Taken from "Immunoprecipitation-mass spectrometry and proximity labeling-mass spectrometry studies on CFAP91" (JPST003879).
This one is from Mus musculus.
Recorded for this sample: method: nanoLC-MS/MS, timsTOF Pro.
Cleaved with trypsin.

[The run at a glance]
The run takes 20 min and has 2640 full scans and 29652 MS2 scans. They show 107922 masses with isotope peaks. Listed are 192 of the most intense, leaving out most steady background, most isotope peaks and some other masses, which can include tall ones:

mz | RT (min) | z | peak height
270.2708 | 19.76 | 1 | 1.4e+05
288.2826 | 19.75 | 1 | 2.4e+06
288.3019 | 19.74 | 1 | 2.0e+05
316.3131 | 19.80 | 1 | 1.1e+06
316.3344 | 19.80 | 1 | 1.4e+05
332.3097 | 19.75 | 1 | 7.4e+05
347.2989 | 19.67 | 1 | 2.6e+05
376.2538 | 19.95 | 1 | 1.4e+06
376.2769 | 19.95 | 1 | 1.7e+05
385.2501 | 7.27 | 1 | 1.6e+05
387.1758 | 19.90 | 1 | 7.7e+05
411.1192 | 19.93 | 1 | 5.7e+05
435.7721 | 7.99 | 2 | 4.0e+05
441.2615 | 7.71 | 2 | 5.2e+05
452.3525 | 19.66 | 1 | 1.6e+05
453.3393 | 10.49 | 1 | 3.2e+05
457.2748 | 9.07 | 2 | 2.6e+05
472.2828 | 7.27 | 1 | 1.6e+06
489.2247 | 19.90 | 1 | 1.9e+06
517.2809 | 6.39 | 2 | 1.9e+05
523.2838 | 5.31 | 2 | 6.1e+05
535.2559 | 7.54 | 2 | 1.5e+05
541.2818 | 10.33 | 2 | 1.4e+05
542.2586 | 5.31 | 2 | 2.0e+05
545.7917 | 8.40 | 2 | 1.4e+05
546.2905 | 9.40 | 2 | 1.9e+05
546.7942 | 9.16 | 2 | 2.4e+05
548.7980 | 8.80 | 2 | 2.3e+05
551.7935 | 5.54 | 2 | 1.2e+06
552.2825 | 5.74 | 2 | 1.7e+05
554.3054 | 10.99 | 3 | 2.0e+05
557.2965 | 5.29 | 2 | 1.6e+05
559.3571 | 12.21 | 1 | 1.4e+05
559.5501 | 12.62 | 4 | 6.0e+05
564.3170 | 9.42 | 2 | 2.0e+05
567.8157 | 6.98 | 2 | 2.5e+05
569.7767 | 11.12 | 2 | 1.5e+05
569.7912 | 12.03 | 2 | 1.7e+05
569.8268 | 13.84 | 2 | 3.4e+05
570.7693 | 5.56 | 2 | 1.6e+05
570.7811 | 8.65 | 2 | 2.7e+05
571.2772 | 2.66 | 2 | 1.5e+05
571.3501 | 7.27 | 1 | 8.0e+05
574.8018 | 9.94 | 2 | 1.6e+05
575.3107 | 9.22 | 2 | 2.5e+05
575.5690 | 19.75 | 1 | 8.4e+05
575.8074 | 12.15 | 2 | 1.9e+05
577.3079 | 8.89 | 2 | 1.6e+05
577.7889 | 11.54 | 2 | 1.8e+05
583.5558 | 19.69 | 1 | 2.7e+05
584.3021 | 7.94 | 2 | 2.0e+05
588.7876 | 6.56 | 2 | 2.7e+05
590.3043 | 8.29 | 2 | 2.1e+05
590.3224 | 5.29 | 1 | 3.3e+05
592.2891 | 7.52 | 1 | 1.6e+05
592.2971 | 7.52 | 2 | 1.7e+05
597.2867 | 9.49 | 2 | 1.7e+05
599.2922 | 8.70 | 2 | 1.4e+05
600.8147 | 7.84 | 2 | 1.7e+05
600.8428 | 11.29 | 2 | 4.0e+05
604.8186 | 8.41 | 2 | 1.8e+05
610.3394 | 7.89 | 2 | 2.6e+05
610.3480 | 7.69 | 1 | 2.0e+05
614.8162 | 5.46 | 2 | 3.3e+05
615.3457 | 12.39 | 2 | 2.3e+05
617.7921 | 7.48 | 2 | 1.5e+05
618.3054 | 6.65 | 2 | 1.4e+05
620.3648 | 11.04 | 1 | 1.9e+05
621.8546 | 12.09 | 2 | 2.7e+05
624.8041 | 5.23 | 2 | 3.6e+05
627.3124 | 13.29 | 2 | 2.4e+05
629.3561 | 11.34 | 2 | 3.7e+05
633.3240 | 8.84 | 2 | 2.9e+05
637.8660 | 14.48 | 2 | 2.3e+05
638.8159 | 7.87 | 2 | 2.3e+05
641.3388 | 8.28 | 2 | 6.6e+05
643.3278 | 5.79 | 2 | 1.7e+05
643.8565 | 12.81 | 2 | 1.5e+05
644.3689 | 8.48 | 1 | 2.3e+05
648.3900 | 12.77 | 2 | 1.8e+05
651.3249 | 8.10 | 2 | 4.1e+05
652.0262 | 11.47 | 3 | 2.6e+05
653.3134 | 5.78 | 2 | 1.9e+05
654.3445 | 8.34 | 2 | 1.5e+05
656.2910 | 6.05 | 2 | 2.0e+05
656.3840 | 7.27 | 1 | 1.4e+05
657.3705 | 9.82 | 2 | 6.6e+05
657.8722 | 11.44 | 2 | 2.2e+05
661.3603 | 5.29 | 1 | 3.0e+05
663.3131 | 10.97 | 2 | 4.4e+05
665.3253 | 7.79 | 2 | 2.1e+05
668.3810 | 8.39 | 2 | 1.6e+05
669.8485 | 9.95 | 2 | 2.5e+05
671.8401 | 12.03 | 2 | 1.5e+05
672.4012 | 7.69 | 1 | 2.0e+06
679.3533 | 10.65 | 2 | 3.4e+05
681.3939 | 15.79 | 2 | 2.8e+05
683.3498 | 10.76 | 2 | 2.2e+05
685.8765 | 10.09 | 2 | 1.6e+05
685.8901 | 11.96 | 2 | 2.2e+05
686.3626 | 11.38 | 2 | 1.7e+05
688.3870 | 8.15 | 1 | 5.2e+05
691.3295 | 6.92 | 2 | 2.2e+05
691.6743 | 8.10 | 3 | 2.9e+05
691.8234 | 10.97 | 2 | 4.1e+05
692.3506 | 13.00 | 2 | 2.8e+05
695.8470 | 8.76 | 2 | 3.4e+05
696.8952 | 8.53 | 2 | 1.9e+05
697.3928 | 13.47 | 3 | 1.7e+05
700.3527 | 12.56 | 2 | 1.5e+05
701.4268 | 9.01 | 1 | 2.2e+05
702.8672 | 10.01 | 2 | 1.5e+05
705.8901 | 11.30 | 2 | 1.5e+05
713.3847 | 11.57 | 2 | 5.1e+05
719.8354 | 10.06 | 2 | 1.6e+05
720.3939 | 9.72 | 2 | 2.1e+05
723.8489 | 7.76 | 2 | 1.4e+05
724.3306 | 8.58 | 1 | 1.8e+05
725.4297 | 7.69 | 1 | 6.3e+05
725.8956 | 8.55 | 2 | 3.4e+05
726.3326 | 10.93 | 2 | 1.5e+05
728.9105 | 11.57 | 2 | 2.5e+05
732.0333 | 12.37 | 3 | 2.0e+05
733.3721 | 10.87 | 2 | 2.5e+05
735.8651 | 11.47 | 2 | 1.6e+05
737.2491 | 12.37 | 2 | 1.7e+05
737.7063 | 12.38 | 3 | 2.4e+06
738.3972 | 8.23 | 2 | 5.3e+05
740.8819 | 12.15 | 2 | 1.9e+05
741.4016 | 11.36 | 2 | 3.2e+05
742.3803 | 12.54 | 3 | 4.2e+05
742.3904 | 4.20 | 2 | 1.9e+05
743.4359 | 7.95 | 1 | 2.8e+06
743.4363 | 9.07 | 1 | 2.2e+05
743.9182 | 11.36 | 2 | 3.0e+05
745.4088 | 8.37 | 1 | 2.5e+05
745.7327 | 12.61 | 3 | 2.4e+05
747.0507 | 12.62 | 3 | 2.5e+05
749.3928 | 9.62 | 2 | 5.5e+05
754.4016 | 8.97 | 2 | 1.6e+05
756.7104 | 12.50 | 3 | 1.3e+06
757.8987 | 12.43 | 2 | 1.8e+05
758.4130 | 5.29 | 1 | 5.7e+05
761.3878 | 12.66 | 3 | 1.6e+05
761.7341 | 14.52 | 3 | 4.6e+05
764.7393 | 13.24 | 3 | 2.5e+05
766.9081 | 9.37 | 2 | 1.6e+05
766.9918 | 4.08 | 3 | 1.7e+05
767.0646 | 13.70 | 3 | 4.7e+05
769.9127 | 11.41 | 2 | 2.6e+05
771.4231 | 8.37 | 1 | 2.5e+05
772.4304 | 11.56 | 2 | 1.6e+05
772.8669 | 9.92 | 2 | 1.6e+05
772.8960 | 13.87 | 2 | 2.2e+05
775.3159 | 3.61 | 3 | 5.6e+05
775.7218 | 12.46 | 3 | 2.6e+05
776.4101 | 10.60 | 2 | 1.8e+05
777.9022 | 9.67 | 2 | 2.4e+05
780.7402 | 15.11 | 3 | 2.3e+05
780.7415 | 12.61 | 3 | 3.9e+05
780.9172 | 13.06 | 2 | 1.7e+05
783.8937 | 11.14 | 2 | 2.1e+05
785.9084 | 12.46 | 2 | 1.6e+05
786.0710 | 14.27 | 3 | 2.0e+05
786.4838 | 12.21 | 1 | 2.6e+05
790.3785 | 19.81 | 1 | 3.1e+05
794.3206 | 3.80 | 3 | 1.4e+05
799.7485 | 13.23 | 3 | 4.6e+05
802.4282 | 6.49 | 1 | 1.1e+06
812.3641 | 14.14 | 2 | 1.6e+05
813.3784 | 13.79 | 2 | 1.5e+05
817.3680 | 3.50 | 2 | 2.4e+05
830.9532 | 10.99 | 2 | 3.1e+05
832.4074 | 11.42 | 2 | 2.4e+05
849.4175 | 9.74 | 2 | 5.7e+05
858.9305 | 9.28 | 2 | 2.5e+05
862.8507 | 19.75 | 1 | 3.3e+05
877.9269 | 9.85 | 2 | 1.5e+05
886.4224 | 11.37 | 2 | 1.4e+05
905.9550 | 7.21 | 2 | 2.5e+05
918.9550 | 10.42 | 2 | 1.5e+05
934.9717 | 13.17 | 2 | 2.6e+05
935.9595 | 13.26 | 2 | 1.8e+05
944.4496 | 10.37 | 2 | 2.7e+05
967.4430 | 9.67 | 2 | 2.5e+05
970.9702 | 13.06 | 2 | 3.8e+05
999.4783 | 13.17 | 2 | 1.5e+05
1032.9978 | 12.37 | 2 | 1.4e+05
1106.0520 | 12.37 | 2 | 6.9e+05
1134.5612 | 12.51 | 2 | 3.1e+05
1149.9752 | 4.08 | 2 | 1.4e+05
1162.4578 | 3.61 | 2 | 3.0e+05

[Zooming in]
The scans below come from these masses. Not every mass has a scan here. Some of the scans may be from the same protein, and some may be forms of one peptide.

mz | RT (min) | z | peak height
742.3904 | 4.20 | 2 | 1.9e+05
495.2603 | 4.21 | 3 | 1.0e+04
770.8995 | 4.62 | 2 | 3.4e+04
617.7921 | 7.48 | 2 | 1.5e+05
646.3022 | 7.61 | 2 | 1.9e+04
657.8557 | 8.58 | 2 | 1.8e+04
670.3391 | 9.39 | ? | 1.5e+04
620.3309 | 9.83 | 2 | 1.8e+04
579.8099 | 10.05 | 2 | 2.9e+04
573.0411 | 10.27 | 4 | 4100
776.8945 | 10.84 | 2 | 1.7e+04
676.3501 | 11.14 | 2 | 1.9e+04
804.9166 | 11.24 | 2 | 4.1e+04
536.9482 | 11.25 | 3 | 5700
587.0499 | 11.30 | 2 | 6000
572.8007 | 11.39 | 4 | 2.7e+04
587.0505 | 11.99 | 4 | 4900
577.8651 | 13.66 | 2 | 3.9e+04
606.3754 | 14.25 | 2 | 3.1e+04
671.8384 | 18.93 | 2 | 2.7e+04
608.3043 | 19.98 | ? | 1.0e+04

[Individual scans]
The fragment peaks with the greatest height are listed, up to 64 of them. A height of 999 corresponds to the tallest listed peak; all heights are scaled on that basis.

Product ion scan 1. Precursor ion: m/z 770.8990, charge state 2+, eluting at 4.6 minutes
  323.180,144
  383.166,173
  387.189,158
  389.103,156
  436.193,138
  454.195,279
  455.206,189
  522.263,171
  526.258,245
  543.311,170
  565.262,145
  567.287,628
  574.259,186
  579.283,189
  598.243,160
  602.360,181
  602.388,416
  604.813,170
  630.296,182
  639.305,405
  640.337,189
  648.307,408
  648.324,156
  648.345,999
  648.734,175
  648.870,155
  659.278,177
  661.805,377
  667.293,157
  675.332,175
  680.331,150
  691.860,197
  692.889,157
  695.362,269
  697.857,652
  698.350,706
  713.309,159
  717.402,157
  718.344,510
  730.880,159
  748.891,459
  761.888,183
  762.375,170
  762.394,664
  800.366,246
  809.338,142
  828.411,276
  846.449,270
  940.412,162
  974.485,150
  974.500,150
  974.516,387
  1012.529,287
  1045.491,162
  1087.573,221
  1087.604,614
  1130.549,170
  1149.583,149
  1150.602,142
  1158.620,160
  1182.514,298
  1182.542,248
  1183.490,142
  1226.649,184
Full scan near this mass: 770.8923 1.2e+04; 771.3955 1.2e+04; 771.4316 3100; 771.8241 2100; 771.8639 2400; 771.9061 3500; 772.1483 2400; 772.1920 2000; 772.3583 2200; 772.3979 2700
Rank 1: [Carbamidomethyl]-TSHALQEDDKLVK, 0.65
Peak annotations:
mz,ion
383.17,b3
436.19,b4-H2O
567.29,b5
602.39,y5
639.31,b11-H2O²⁺
648.31,b11²⁺
648.35,y11²⁺
691.86,y12²⁺
697.86,b12²⁺
717.40,y6
761.89,parent-H2O²⁺
762.39,parent-NH3²⁺
846.45,y7
974.52,y8
1087.60,y9
1158.62,y10
1182.54,b10

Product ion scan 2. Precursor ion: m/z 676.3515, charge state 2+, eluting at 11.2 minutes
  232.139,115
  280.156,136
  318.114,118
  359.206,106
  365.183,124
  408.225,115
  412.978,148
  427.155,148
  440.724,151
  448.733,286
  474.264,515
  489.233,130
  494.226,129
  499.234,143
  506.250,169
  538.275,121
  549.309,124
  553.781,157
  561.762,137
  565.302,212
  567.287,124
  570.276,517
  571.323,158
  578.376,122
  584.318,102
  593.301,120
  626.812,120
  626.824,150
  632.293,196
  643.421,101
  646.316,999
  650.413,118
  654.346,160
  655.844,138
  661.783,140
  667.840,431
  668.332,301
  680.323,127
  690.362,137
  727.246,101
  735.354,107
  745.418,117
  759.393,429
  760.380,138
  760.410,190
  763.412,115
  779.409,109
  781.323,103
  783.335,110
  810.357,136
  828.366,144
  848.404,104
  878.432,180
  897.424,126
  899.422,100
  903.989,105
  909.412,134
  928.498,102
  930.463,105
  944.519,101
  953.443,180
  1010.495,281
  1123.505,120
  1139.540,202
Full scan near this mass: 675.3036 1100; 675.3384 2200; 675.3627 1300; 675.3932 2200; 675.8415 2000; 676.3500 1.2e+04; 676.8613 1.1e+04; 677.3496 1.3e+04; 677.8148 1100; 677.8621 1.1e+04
Rank 1: VIENHLGDLEGR, 0.99
Peak annotations:
mz,ion
232.14,y2
448.73,y8²⁺
474.26,y4
561.76,y10-NH3²⁺
565.30,a5
570.28,y10²⁺
593.30,b5
626.81,y11²⁺
646.32,y6
667.84,parent-NH3²⁺
759.39,y7
763.41,b7
878.43,b8
1010.50,y9
1139.54,y10

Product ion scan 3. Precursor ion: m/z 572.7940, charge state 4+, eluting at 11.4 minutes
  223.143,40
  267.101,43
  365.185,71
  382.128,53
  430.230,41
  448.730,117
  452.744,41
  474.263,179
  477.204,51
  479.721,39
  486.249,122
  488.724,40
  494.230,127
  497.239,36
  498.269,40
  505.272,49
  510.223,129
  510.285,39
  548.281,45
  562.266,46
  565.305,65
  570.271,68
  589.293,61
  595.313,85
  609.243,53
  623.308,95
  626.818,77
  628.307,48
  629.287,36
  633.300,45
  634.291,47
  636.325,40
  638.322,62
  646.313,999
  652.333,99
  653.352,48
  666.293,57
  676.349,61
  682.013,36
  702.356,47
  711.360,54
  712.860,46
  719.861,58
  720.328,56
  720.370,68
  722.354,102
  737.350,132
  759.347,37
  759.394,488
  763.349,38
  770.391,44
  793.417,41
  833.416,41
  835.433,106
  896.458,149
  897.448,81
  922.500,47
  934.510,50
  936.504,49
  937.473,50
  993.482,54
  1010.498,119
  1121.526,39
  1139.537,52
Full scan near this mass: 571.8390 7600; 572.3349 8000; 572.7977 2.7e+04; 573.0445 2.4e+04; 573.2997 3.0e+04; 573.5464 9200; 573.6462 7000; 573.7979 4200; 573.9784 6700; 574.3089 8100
Compared with scan 2, the neutral mass is about 936.46 Da heavier. Shared peaks include that scan's y4, y6, y7, y8²⁺, y9, y10, y10²⁺ and y11²⁺.
Rank 1: NLHEDKLSVIENHLGDLEGR, 0.99
Peak annotations:
mz,ion
365.19,b3
448.73,y8²⁺
474.26,y4
477.20,b4-NH3
486.25,int. EDKL
494.23,b4
497.24,y9-NH3²⁺
548.28,b14³⁺
570.27,y10²⁺
589.29,y5
626.82,y11²⁺
628.31,y6-H2O
629.29,y6-NH3
646.31,y6
676.35,y12²⁺
711.36,y13-NH3²⁺
719.86,y13²⁺
720.33,b6-NH3
737.35,b6
759.39,y7
833.42,b7-NH3
896.46,y8
937.47,b8
993.48,y9-NH3
1010.50,y9
1121.53,y10-H2O
1139.54,y10

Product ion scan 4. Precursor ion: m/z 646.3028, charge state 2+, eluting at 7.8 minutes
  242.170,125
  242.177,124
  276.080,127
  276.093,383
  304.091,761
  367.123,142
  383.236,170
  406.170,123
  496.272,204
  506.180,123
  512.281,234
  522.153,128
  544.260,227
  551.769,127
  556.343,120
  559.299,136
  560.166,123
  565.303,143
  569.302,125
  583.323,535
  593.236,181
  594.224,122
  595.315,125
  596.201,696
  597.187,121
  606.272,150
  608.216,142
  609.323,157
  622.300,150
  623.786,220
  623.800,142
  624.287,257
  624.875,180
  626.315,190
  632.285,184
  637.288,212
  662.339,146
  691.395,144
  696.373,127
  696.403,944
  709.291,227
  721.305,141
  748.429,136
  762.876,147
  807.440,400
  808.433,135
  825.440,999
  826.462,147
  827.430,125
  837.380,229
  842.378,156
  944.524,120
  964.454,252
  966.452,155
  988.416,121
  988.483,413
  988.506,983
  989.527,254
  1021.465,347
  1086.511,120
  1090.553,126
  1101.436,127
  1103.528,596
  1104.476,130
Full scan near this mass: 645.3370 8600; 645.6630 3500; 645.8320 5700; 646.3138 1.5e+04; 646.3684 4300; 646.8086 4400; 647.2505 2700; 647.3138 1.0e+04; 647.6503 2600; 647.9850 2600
Rank 1: [Carbamidomethyl]-MDYELAEVHK, 0.85
Peak annotations:
mz,ion
304.09,b2
383.24,y3
512.28,y4
565.30,y5-H2O
583.32,y5
596.20,b4
637.29,parent-H2O²⁺
696.40,y6
709.29,b5
807.44,y7-H2O
808.43,y7-NH3
825.44,y7
988.51,y8
1086.51,y9-NH3
1103.53,y9

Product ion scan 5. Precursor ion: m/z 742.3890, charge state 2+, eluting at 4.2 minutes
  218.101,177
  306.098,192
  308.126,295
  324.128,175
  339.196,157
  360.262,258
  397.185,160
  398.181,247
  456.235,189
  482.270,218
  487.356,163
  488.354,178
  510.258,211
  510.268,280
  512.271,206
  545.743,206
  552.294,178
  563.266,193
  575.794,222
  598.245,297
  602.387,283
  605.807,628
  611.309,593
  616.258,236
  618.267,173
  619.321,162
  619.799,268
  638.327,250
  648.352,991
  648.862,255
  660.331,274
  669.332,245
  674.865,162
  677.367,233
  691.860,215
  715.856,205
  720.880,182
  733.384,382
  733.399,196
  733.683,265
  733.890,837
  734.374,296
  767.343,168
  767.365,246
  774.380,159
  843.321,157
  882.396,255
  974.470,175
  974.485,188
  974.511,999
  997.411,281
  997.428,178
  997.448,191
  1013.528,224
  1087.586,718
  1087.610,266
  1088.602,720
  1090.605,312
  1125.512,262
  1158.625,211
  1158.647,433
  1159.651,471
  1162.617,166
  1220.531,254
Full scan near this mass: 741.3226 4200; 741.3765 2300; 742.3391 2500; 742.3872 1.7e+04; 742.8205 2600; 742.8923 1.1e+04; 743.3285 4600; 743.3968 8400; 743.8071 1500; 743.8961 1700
Rank 1: TSHALQEDDKLVK, 0.99
Peak annotations:
mz,ion
397.19,b4
482.27,a5
487.36,y4
510.27,b5
563.27,b10²⁺
602.39,y5
619.80,b11²⁺
638.33,b6
648.35,y11²⁺
660.33,b12-H2O²⁺
669.33,b12²⁺
691.86,y12²⁺
733.38,parent-H2O²⁺
733.89,parent-NH3²⁺
767.37,b7
882.40,b8
974.51,y8
997.43,b9
1087.61,y9
1125.51,b10
1158.65,y10
1159.65,y10 isotope

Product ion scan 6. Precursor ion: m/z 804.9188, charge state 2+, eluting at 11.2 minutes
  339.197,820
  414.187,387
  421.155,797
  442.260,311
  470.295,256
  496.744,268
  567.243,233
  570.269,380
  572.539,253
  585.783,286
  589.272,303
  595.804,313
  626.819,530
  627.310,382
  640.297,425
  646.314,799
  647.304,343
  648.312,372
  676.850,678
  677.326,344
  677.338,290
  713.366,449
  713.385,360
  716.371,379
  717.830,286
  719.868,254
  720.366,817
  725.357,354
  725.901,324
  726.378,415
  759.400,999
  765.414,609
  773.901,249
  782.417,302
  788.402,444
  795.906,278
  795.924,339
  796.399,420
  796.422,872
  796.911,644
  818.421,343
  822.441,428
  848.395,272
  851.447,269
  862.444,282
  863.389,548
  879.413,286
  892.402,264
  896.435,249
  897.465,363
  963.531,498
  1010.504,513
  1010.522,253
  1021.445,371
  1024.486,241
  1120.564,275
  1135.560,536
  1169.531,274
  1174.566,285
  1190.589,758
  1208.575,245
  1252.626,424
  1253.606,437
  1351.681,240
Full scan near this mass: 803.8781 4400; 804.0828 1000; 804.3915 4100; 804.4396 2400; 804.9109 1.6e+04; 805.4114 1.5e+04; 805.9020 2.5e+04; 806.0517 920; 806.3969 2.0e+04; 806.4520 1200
Compared with scan 2, the neutral mass is about 257.13 Da heavier. Recurring here: that scan's y6, y7, y9, y10²⁺ and y11²⁺. Shifted by that mass: that scan's b8 to 1135.56 (b10 here).
Rank 1: [Carbamidomethyl]-LSVIENHLGDLEGR, 0.85
Peak annotations:
mz,ion
339.20,b3-H2O
470.30,b4
496.74,y9-H2O²⁺
570.27,y10²⁺
626.82,y11²⁺
646.31,y6
713.39,b6
719.87,y13²⁺
759.40,y7
795.92,parent-H2O²⁺
796.40,parent-NH3²⁺
963.53,b8
1010.50,y9
1135.56,b10
1252.63,y11
1351.68,y12

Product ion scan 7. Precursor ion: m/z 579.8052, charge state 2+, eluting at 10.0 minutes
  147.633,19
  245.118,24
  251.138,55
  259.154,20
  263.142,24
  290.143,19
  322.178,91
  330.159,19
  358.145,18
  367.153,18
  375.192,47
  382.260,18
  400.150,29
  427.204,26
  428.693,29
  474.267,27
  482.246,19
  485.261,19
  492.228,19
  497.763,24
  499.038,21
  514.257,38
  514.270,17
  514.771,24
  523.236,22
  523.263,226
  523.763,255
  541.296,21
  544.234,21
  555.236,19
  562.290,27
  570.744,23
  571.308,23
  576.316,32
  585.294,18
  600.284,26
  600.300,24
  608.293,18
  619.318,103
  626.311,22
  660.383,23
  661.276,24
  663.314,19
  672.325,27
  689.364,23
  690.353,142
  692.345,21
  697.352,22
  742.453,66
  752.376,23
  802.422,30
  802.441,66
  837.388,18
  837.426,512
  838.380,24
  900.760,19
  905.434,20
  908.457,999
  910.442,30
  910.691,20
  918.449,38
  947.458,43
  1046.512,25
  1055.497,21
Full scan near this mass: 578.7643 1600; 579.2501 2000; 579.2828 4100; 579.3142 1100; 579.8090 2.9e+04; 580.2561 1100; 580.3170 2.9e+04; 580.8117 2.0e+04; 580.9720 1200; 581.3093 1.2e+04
Rank 1: IHAFAMLAER, 0.99
Peak annotations:
mz,ion
375.19,y3
427.20,int. HAFA
514.26,y9-H2O²⁺
523.26,y9²⁺
523.76,y9²⁺ isotope
619.32,y5
690.35,y6
837.43,y7
908.46,y8

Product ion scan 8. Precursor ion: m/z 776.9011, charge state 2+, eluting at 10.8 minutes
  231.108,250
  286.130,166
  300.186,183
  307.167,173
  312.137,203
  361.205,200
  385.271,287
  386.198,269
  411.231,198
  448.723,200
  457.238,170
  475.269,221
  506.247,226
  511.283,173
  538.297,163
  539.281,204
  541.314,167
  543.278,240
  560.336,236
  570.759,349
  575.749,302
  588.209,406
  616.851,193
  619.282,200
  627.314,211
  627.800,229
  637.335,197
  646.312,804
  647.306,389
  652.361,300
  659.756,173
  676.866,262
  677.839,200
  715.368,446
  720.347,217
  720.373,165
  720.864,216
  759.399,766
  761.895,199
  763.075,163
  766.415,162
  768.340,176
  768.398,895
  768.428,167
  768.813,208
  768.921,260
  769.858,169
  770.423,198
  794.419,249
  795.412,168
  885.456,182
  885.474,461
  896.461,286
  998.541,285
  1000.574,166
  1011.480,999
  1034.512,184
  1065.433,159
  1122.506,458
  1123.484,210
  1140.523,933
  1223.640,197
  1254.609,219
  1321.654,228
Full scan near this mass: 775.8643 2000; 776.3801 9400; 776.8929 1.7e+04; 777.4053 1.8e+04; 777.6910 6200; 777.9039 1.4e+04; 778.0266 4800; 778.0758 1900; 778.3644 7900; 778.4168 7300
Relative to scan 2, the neutral mass is about 201.10 Da heavier. Shared peaks include scan 2's y6 and y7. Moved by the same mass: that scan's b5 to 794.42 (b7 here).
Rank 1: LSVIEN[Deamidated]HLGDLEGR, 0.99
Peak annotations:
mz,ion
300.19,b3
457.24,y4-NH3
506.25,y9²⁺
570.76,y10²⁺
627.31,y11²⁺
646.31,y6
720.37,y13²⁺
759.40,y7
768.40,parent-NH3²⁺
794.42,b7
896.46,y8
1011.48,y9
1122.51,y10-H2O
1123.48,y10-NH3
1140.52,y10
1321.65,b12

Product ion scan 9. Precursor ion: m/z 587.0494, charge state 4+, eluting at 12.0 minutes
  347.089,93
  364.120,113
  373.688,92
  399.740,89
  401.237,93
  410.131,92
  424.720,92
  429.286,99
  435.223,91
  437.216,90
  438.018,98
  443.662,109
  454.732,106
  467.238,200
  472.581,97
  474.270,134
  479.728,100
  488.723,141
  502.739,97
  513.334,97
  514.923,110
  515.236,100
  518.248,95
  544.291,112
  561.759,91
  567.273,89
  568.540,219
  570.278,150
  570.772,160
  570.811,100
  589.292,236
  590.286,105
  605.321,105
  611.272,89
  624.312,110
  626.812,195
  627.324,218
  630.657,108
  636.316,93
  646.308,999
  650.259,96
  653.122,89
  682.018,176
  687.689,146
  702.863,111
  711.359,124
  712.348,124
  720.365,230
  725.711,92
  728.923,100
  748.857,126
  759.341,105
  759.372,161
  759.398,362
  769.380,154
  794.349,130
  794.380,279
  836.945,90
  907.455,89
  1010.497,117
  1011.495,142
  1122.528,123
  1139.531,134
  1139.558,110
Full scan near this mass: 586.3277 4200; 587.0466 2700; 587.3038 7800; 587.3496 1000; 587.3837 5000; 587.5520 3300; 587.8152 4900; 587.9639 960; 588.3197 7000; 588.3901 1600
Rank 1: [Carbamidomethyl]-NLHEDKLSVIENHLGDLEGR, 0.40; else NLH[Carbamidomethyl]EDKLSVIENHLGDLEGR, 0.15; else NLHED[Carbamidomethyl]KLSVIENHLGDLEGR, 0.05; else NLHE[Carbamidomethyl]DKLSVIENHLGDLEGR, 0.05
Positional isomers that this scan does not fully resolve.
Peak annotations for the leading candidate:
mz,ion
474.27,y4
561.76,y10-NH3²⁺
570.28,y10²⁺
589.29,y5
626.81,y11²⁺
646.31,y6
687.69,y18³⁺
711.36,y13-NH3²⁺
759.40,y7
794.38,b6
907.46,b7
1010.50,y9
1011.50,y9 isotope
1122.53,y10-NH3
1139.53,y10

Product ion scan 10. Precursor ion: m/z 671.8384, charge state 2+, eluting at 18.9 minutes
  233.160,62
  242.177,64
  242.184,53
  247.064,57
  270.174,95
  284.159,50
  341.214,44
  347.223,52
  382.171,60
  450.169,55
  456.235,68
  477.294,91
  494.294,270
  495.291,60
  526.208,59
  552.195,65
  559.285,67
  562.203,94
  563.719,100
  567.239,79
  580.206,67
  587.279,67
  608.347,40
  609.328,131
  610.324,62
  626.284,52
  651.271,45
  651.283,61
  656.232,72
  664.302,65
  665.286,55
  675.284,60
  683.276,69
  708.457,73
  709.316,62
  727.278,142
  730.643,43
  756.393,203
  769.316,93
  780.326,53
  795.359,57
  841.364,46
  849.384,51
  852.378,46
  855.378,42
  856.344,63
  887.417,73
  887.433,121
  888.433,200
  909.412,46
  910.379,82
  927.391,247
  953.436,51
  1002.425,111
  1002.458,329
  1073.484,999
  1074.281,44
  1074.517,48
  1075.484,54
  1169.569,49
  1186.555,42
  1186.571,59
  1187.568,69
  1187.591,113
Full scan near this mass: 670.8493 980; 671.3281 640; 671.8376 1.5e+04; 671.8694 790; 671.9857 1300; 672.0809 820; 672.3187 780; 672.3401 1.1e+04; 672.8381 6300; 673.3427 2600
Rank 1: [Carbamidomethyl]-VLADMFDFLSK, 0.85
Peak annotations:
mz,ion
242.18,a2
341.21,b3
347.22,y3
456.24,b4
494.29,y4
559.29,a5
587.28,b5
609.33,y5
756.39,y6
849.38,b7
887.43,y7
1002.46,y8
1073.48,y9
1169.57,y10-NH3
1186.57,y10
1187.57,y10 isotope

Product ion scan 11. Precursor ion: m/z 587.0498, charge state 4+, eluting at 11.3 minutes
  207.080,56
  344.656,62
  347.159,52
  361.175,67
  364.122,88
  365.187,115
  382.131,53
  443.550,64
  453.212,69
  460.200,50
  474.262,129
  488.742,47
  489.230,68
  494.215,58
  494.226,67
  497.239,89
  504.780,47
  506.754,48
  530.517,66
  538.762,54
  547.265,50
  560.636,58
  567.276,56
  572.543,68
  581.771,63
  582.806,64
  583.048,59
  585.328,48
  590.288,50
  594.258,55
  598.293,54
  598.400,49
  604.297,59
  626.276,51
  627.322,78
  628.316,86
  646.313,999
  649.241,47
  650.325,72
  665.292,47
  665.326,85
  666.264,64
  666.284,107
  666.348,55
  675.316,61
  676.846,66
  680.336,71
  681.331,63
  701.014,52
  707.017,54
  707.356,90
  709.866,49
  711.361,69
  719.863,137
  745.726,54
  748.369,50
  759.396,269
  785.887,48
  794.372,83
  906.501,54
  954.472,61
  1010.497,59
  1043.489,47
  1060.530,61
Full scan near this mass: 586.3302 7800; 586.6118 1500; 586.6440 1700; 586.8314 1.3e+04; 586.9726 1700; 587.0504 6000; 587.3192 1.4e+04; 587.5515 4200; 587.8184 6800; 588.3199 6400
Rank 1: NLHED[Carbamidomethyl]KLSVIENHLGDLEGR, 0.15; else [Carbamidomethyl]-NLHEDKLSVIENHLGDLEGR, 0.10; else NLHE[Carbamidomethyl]DKLSVIENHLGDLEGR, 0.05; else NLH[Carbamidomethyl]EDKLSVIENHLGDLEGR, 0.05
Positional isomers that this scan does not fully resolve.
Peak annotations for the leading candidate:
mz,ion
361.18,y3
365.19,b3
474.26,y4
488.74,b8-H2O²⁺
489.23,b8-NH3²⁺
494.23,b4
497.24,y9-NH3²⁺
538.76,b9-NH3²⁺
560.64,y15³⁺
646.31,y6
649.24,b5-NH3
666.28,b5
711.36,y13-NH3²⁺
719.86,y13²⁺
759.40,y7
794.37,b6
1010.50,y9

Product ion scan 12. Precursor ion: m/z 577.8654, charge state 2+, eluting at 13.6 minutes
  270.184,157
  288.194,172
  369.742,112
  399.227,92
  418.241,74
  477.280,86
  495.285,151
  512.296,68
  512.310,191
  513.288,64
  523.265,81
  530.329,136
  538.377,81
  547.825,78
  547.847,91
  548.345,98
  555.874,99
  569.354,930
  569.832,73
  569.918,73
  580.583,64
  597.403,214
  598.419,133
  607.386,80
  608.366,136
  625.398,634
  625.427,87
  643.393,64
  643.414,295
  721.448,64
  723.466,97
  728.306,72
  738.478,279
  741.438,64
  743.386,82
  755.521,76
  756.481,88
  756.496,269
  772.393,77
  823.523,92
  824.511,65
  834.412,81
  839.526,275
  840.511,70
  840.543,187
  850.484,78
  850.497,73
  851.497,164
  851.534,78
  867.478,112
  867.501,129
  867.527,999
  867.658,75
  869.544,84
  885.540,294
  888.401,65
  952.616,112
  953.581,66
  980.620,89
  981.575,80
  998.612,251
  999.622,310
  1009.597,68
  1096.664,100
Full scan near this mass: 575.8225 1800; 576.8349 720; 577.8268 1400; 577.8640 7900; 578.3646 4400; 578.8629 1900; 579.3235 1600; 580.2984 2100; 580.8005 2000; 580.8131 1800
Rank 1: RLELILELR, 0.99
Peak annotations:
mz,ion
369.74,b6²⁺
399.23,b3
495.29,b4-NH3
512.31,b4
530.33,y4
569.35,parent-NH3²⁺
597.40,a5
607.39,b5-H2O
608.37,b5-NH3
625.40,b5
643.41,y5
721.45,b6-NH3
738.48,b6
756.50,y6
839.53,a7
850.50,b7-NH3
867.53,b7
885.54,y7
952.62,a8
980.62,b8
981.58,y8-NH3
998.61,y8
999.62,y8 isotope

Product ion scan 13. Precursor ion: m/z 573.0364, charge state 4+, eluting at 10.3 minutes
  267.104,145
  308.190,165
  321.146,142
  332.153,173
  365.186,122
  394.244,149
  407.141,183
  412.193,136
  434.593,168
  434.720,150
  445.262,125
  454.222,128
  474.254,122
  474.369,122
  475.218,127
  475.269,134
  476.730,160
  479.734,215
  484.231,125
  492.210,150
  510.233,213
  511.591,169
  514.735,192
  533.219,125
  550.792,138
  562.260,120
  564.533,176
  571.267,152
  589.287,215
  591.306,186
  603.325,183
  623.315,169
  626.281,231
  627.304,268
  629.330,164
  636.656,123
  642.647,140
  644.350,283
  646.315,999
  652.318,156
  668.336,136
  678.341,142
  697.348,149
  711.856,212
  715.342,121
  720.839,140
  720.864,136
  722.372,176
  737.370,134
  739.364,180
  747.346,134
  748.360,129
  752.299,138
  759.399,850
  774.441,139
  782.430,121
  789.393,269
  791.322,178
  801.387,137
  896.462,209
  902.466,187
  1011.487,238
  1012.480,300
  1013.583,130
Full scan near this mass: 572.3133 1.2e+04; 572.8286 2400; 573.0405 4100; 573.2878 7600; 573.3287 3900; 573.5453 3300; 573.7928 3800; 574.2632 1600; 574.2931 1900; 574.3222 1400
Relative to scan 3, this peptide measures about 0.97 Da heavier. Recurring here: that scan's y5, y6, y7 and y8. Shifted by that mass, divided by the ion's charge: scan 3's y9 to 1011.49, y11²⁺ to 627.30.
Rank 1: NLHEDKLSVIEN[Deamidated]HLGDLEGR, 0.75
Peak annotations:
mz,ion
510.23,int. HEDK
562.26,y10-NH3²⁺
589.29,y5
627.30,y11²⁺
646.32,y6
668.34,y12-NH3²⁺
697.35,b12²⁺
711.86,y13-NH3²⁺
737.37,b6
759.40,y7
896.46,y8
1011.49,y9

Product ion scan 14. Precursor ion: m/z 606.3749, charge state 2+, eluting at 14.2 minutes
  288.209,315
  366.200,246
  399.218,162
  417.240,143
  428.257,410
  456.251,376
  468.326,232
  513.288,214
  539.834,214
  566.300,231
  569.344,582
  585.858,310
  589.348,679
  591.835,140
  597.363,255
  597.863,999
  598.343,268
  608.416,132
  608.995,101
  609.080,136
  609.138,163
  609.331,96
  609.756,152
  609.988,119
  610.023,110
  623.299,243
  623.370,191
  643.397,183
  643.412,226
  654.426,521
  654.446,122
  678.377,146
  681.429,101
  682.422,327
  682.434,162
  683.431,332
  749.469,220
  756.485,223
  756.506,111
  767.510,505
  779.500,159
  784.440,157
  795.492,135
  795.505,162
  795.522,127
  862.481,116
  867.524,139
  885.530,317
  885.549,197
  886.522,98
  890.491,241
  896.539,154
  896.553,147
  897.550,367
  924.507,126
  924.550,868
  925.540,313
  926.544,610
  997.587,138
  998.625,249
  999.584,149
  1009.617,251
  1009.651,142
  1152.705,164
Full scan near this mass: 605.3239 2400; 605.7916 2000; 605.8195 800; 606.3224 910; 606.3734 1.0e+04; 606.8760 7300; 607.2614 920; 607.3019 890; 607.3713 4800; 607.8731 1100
Relative to scan 12, this peptide measures about 57.02 Da heavier. The peaks in common include scan 12's y5, y6, y7 and y8. Shifted by that mass: that scan's b3 to 456.25, b5 to 682.42, b6 to 795.51, b7 to 924.55.
Rank 1: [Carbamidomethyl]-RLELILELR, 0.75
Peak annotations:
mz,ion
417.24,y3
428.26,a3
456.25,b3
569.34,b4
597.36,parent-H2O²⁺
597.86,parent-NH3²⁺
643.41,y5
654.43,a5
682.42,b5
756.51,y6
767.51,a6
795.51,b6
867.52,y7-H2O
885.55,y7
896.55,a7
924.55,b7
998.63,y8

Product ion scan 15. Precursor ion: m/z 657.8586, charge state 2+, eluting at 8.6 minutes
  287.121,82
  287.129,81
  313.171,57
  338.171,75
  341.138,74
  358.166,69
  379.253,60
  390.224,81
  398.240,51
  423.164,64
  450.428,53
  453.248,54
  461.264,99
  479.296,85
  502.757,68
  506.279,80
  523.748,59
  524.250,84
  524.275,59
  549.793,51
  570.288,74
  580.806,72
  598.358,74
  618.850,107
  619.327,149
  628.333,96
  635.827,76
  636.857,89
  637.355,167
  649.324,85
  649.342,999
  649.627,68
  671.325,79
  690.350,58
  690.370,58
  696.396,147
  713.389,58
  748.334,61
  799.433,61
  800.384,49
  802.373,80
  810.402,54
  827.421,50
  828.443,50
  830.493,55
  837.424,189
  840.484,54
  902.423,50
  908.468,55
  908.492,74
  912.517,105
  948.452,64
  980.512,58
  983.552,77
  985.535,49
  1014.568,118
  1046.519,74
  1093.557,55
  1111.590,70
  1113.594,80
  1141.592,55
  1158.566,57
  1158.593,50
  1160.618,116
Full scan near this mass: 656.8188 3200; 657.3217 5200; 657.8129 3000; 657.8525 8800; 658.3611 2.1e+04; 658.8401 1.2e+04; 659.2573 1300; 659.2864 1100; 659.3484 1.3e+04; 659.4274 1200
Against scan 7, the neutral mass is about 156.11 Da heavier. The peaks in common include scan 7's y5, y7 and y8.
Rank 1: RIHAFAMLAER, 0.99
Peak annotations:
mz,ion
358.17,y3-NH3
379.25,a3
390.22,b3-NH3
461.26,b4-NH3
506.28,b9²⁺
619.33,y5
649.34,parent-NH3²⁺
690.37,y6
696.40,b6
810.40,b7-NH3
827.42,b7
837.42,y7
908.47,y8
1141.59,y10-NH3
1158.59,y10

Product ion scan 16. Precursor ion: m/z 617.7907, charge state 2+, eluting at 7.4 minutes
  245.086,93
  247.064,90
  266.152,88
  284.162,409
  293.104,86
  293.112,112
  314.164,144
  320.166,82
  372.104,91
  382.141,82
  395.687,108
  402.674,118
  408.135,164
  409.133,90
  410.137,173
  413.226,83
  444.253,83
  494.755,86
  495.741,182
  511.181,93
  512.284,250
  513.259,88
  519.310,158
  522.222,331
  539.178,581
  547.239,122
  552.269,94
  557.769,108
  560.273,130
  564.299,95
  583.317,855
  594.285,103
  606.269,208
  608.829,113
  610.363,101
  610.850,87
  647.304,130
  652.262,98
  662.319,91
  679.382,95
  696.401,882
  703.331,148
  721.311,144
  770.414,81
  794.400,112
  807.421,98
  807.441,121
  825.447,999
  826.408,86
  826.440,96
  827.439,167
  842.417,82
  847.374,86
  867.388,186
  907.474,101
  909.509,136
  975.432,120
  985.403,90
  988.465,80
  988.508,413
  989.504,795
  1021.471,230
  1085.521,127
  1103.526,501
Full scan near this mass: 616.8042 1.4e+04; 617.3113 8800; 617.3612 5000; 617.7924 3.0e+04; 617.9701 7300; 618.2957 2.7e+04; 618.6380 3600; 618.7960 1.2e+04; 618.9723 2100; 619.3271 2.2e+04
Relative to scan 4, this peptide measures about 57.02 Da lighter. Recurring here: scan 4's y4, y5, y6, y7, y8 and y9. Moved by the same mass: scan 4's b4 to 539.18, b5 to 652.26.
Rank 1: MDYELAEVHK, 0.99
Peak annotations:
mz,ion
293.11,int. YE
382.14,a3
408.14,int. DYE
410.14,b3
413.23,y7²⁺
494.76,y8²⁺
511.18,a4
512.28,y4
539.18,b4
552.27,y9²⁺
583.32,y5
652.26,b5
679.38,y6-NH3
696.40,y6
807.44,y7-H2O
825.45,y7
988.51,y8
1085.52,y9-H2O
1103.53,y9

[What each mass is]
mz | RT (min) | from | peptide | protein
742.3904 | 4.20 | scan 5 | TSHALQEDDKLVK | Cfap91
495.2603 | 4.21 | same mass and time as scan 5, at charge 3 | TSHALQEDDKLVK | Cfap91
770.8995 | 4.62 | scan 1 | [Carbamidomethyl]-TSHALQEDDKLVK (uncertain) | Cfap91, if the peptide is right
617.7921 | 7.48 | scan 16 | MDYELAEVHK | Cfap91
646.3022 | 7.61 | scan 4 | [Carbamidomethyl]-MDYELAEVHK | Cfap91
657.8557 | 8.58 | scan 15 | RIHAFAMLAER | Cfap91
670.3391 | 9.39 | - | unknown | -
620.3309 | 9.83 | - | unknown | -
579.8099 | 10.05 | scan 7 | IHAFAMLAER | Cfap91
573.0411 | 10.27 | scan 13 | NLHEDKLSVIEN[Deamidated]HLGDLEGR (uncertain) | Cfap91, if the peptide is right
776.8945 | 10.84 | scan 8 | LSVIEN[Deamidated]HLGDLEGR | Cfap91
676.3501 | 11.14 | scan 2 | VIENHLGDLEGR | Cfap91
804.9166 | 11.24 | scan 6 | [Carbamidomethyl]-LSVIENHLGDLEGR | Cfap91
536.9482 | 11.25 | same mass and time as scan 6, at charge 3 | [Carbamidomethyl]-LSVIENHLGDLEGR | Cfap91
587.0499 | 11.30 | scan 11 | NLHED[Carbamidomethyl]KLSVIENHLGDLEGR (only a guess) | Cfap91, if the peptide is right
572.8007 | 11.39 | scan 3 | NLHEDKLSVIENHLGDLEGR | Cfap91
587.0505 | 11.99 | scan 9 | [Carbamidomethyl]-NLHEDKLSVIENHLGDLEGR (only a guess) | Cfap91, if the peptide is right
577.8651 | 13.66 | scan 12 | RLELILELR | Cfap91
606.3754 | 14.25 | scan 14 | [Carbamidomethyl]-RLELILELR (uncertain) | Cfap91, if the peptide is right
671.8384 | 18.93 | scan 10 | [Carbamidomethyl]-VLADMFDFLSK | Cfap91
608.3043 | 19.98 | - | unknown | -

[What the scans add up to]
- Scans 2, 3, 4, 5, 6, 7, 8, 10, 12, 15 and 16: 9 peptides of Cilia- and flagella-associated protein 91 (Cfap91, Q8BRC6). These scans cover residues 438-447, 518-539, 554-584 and 594-604 of its 783 residues. Scans 1, 9, 11, 13 and 14 may belong here too.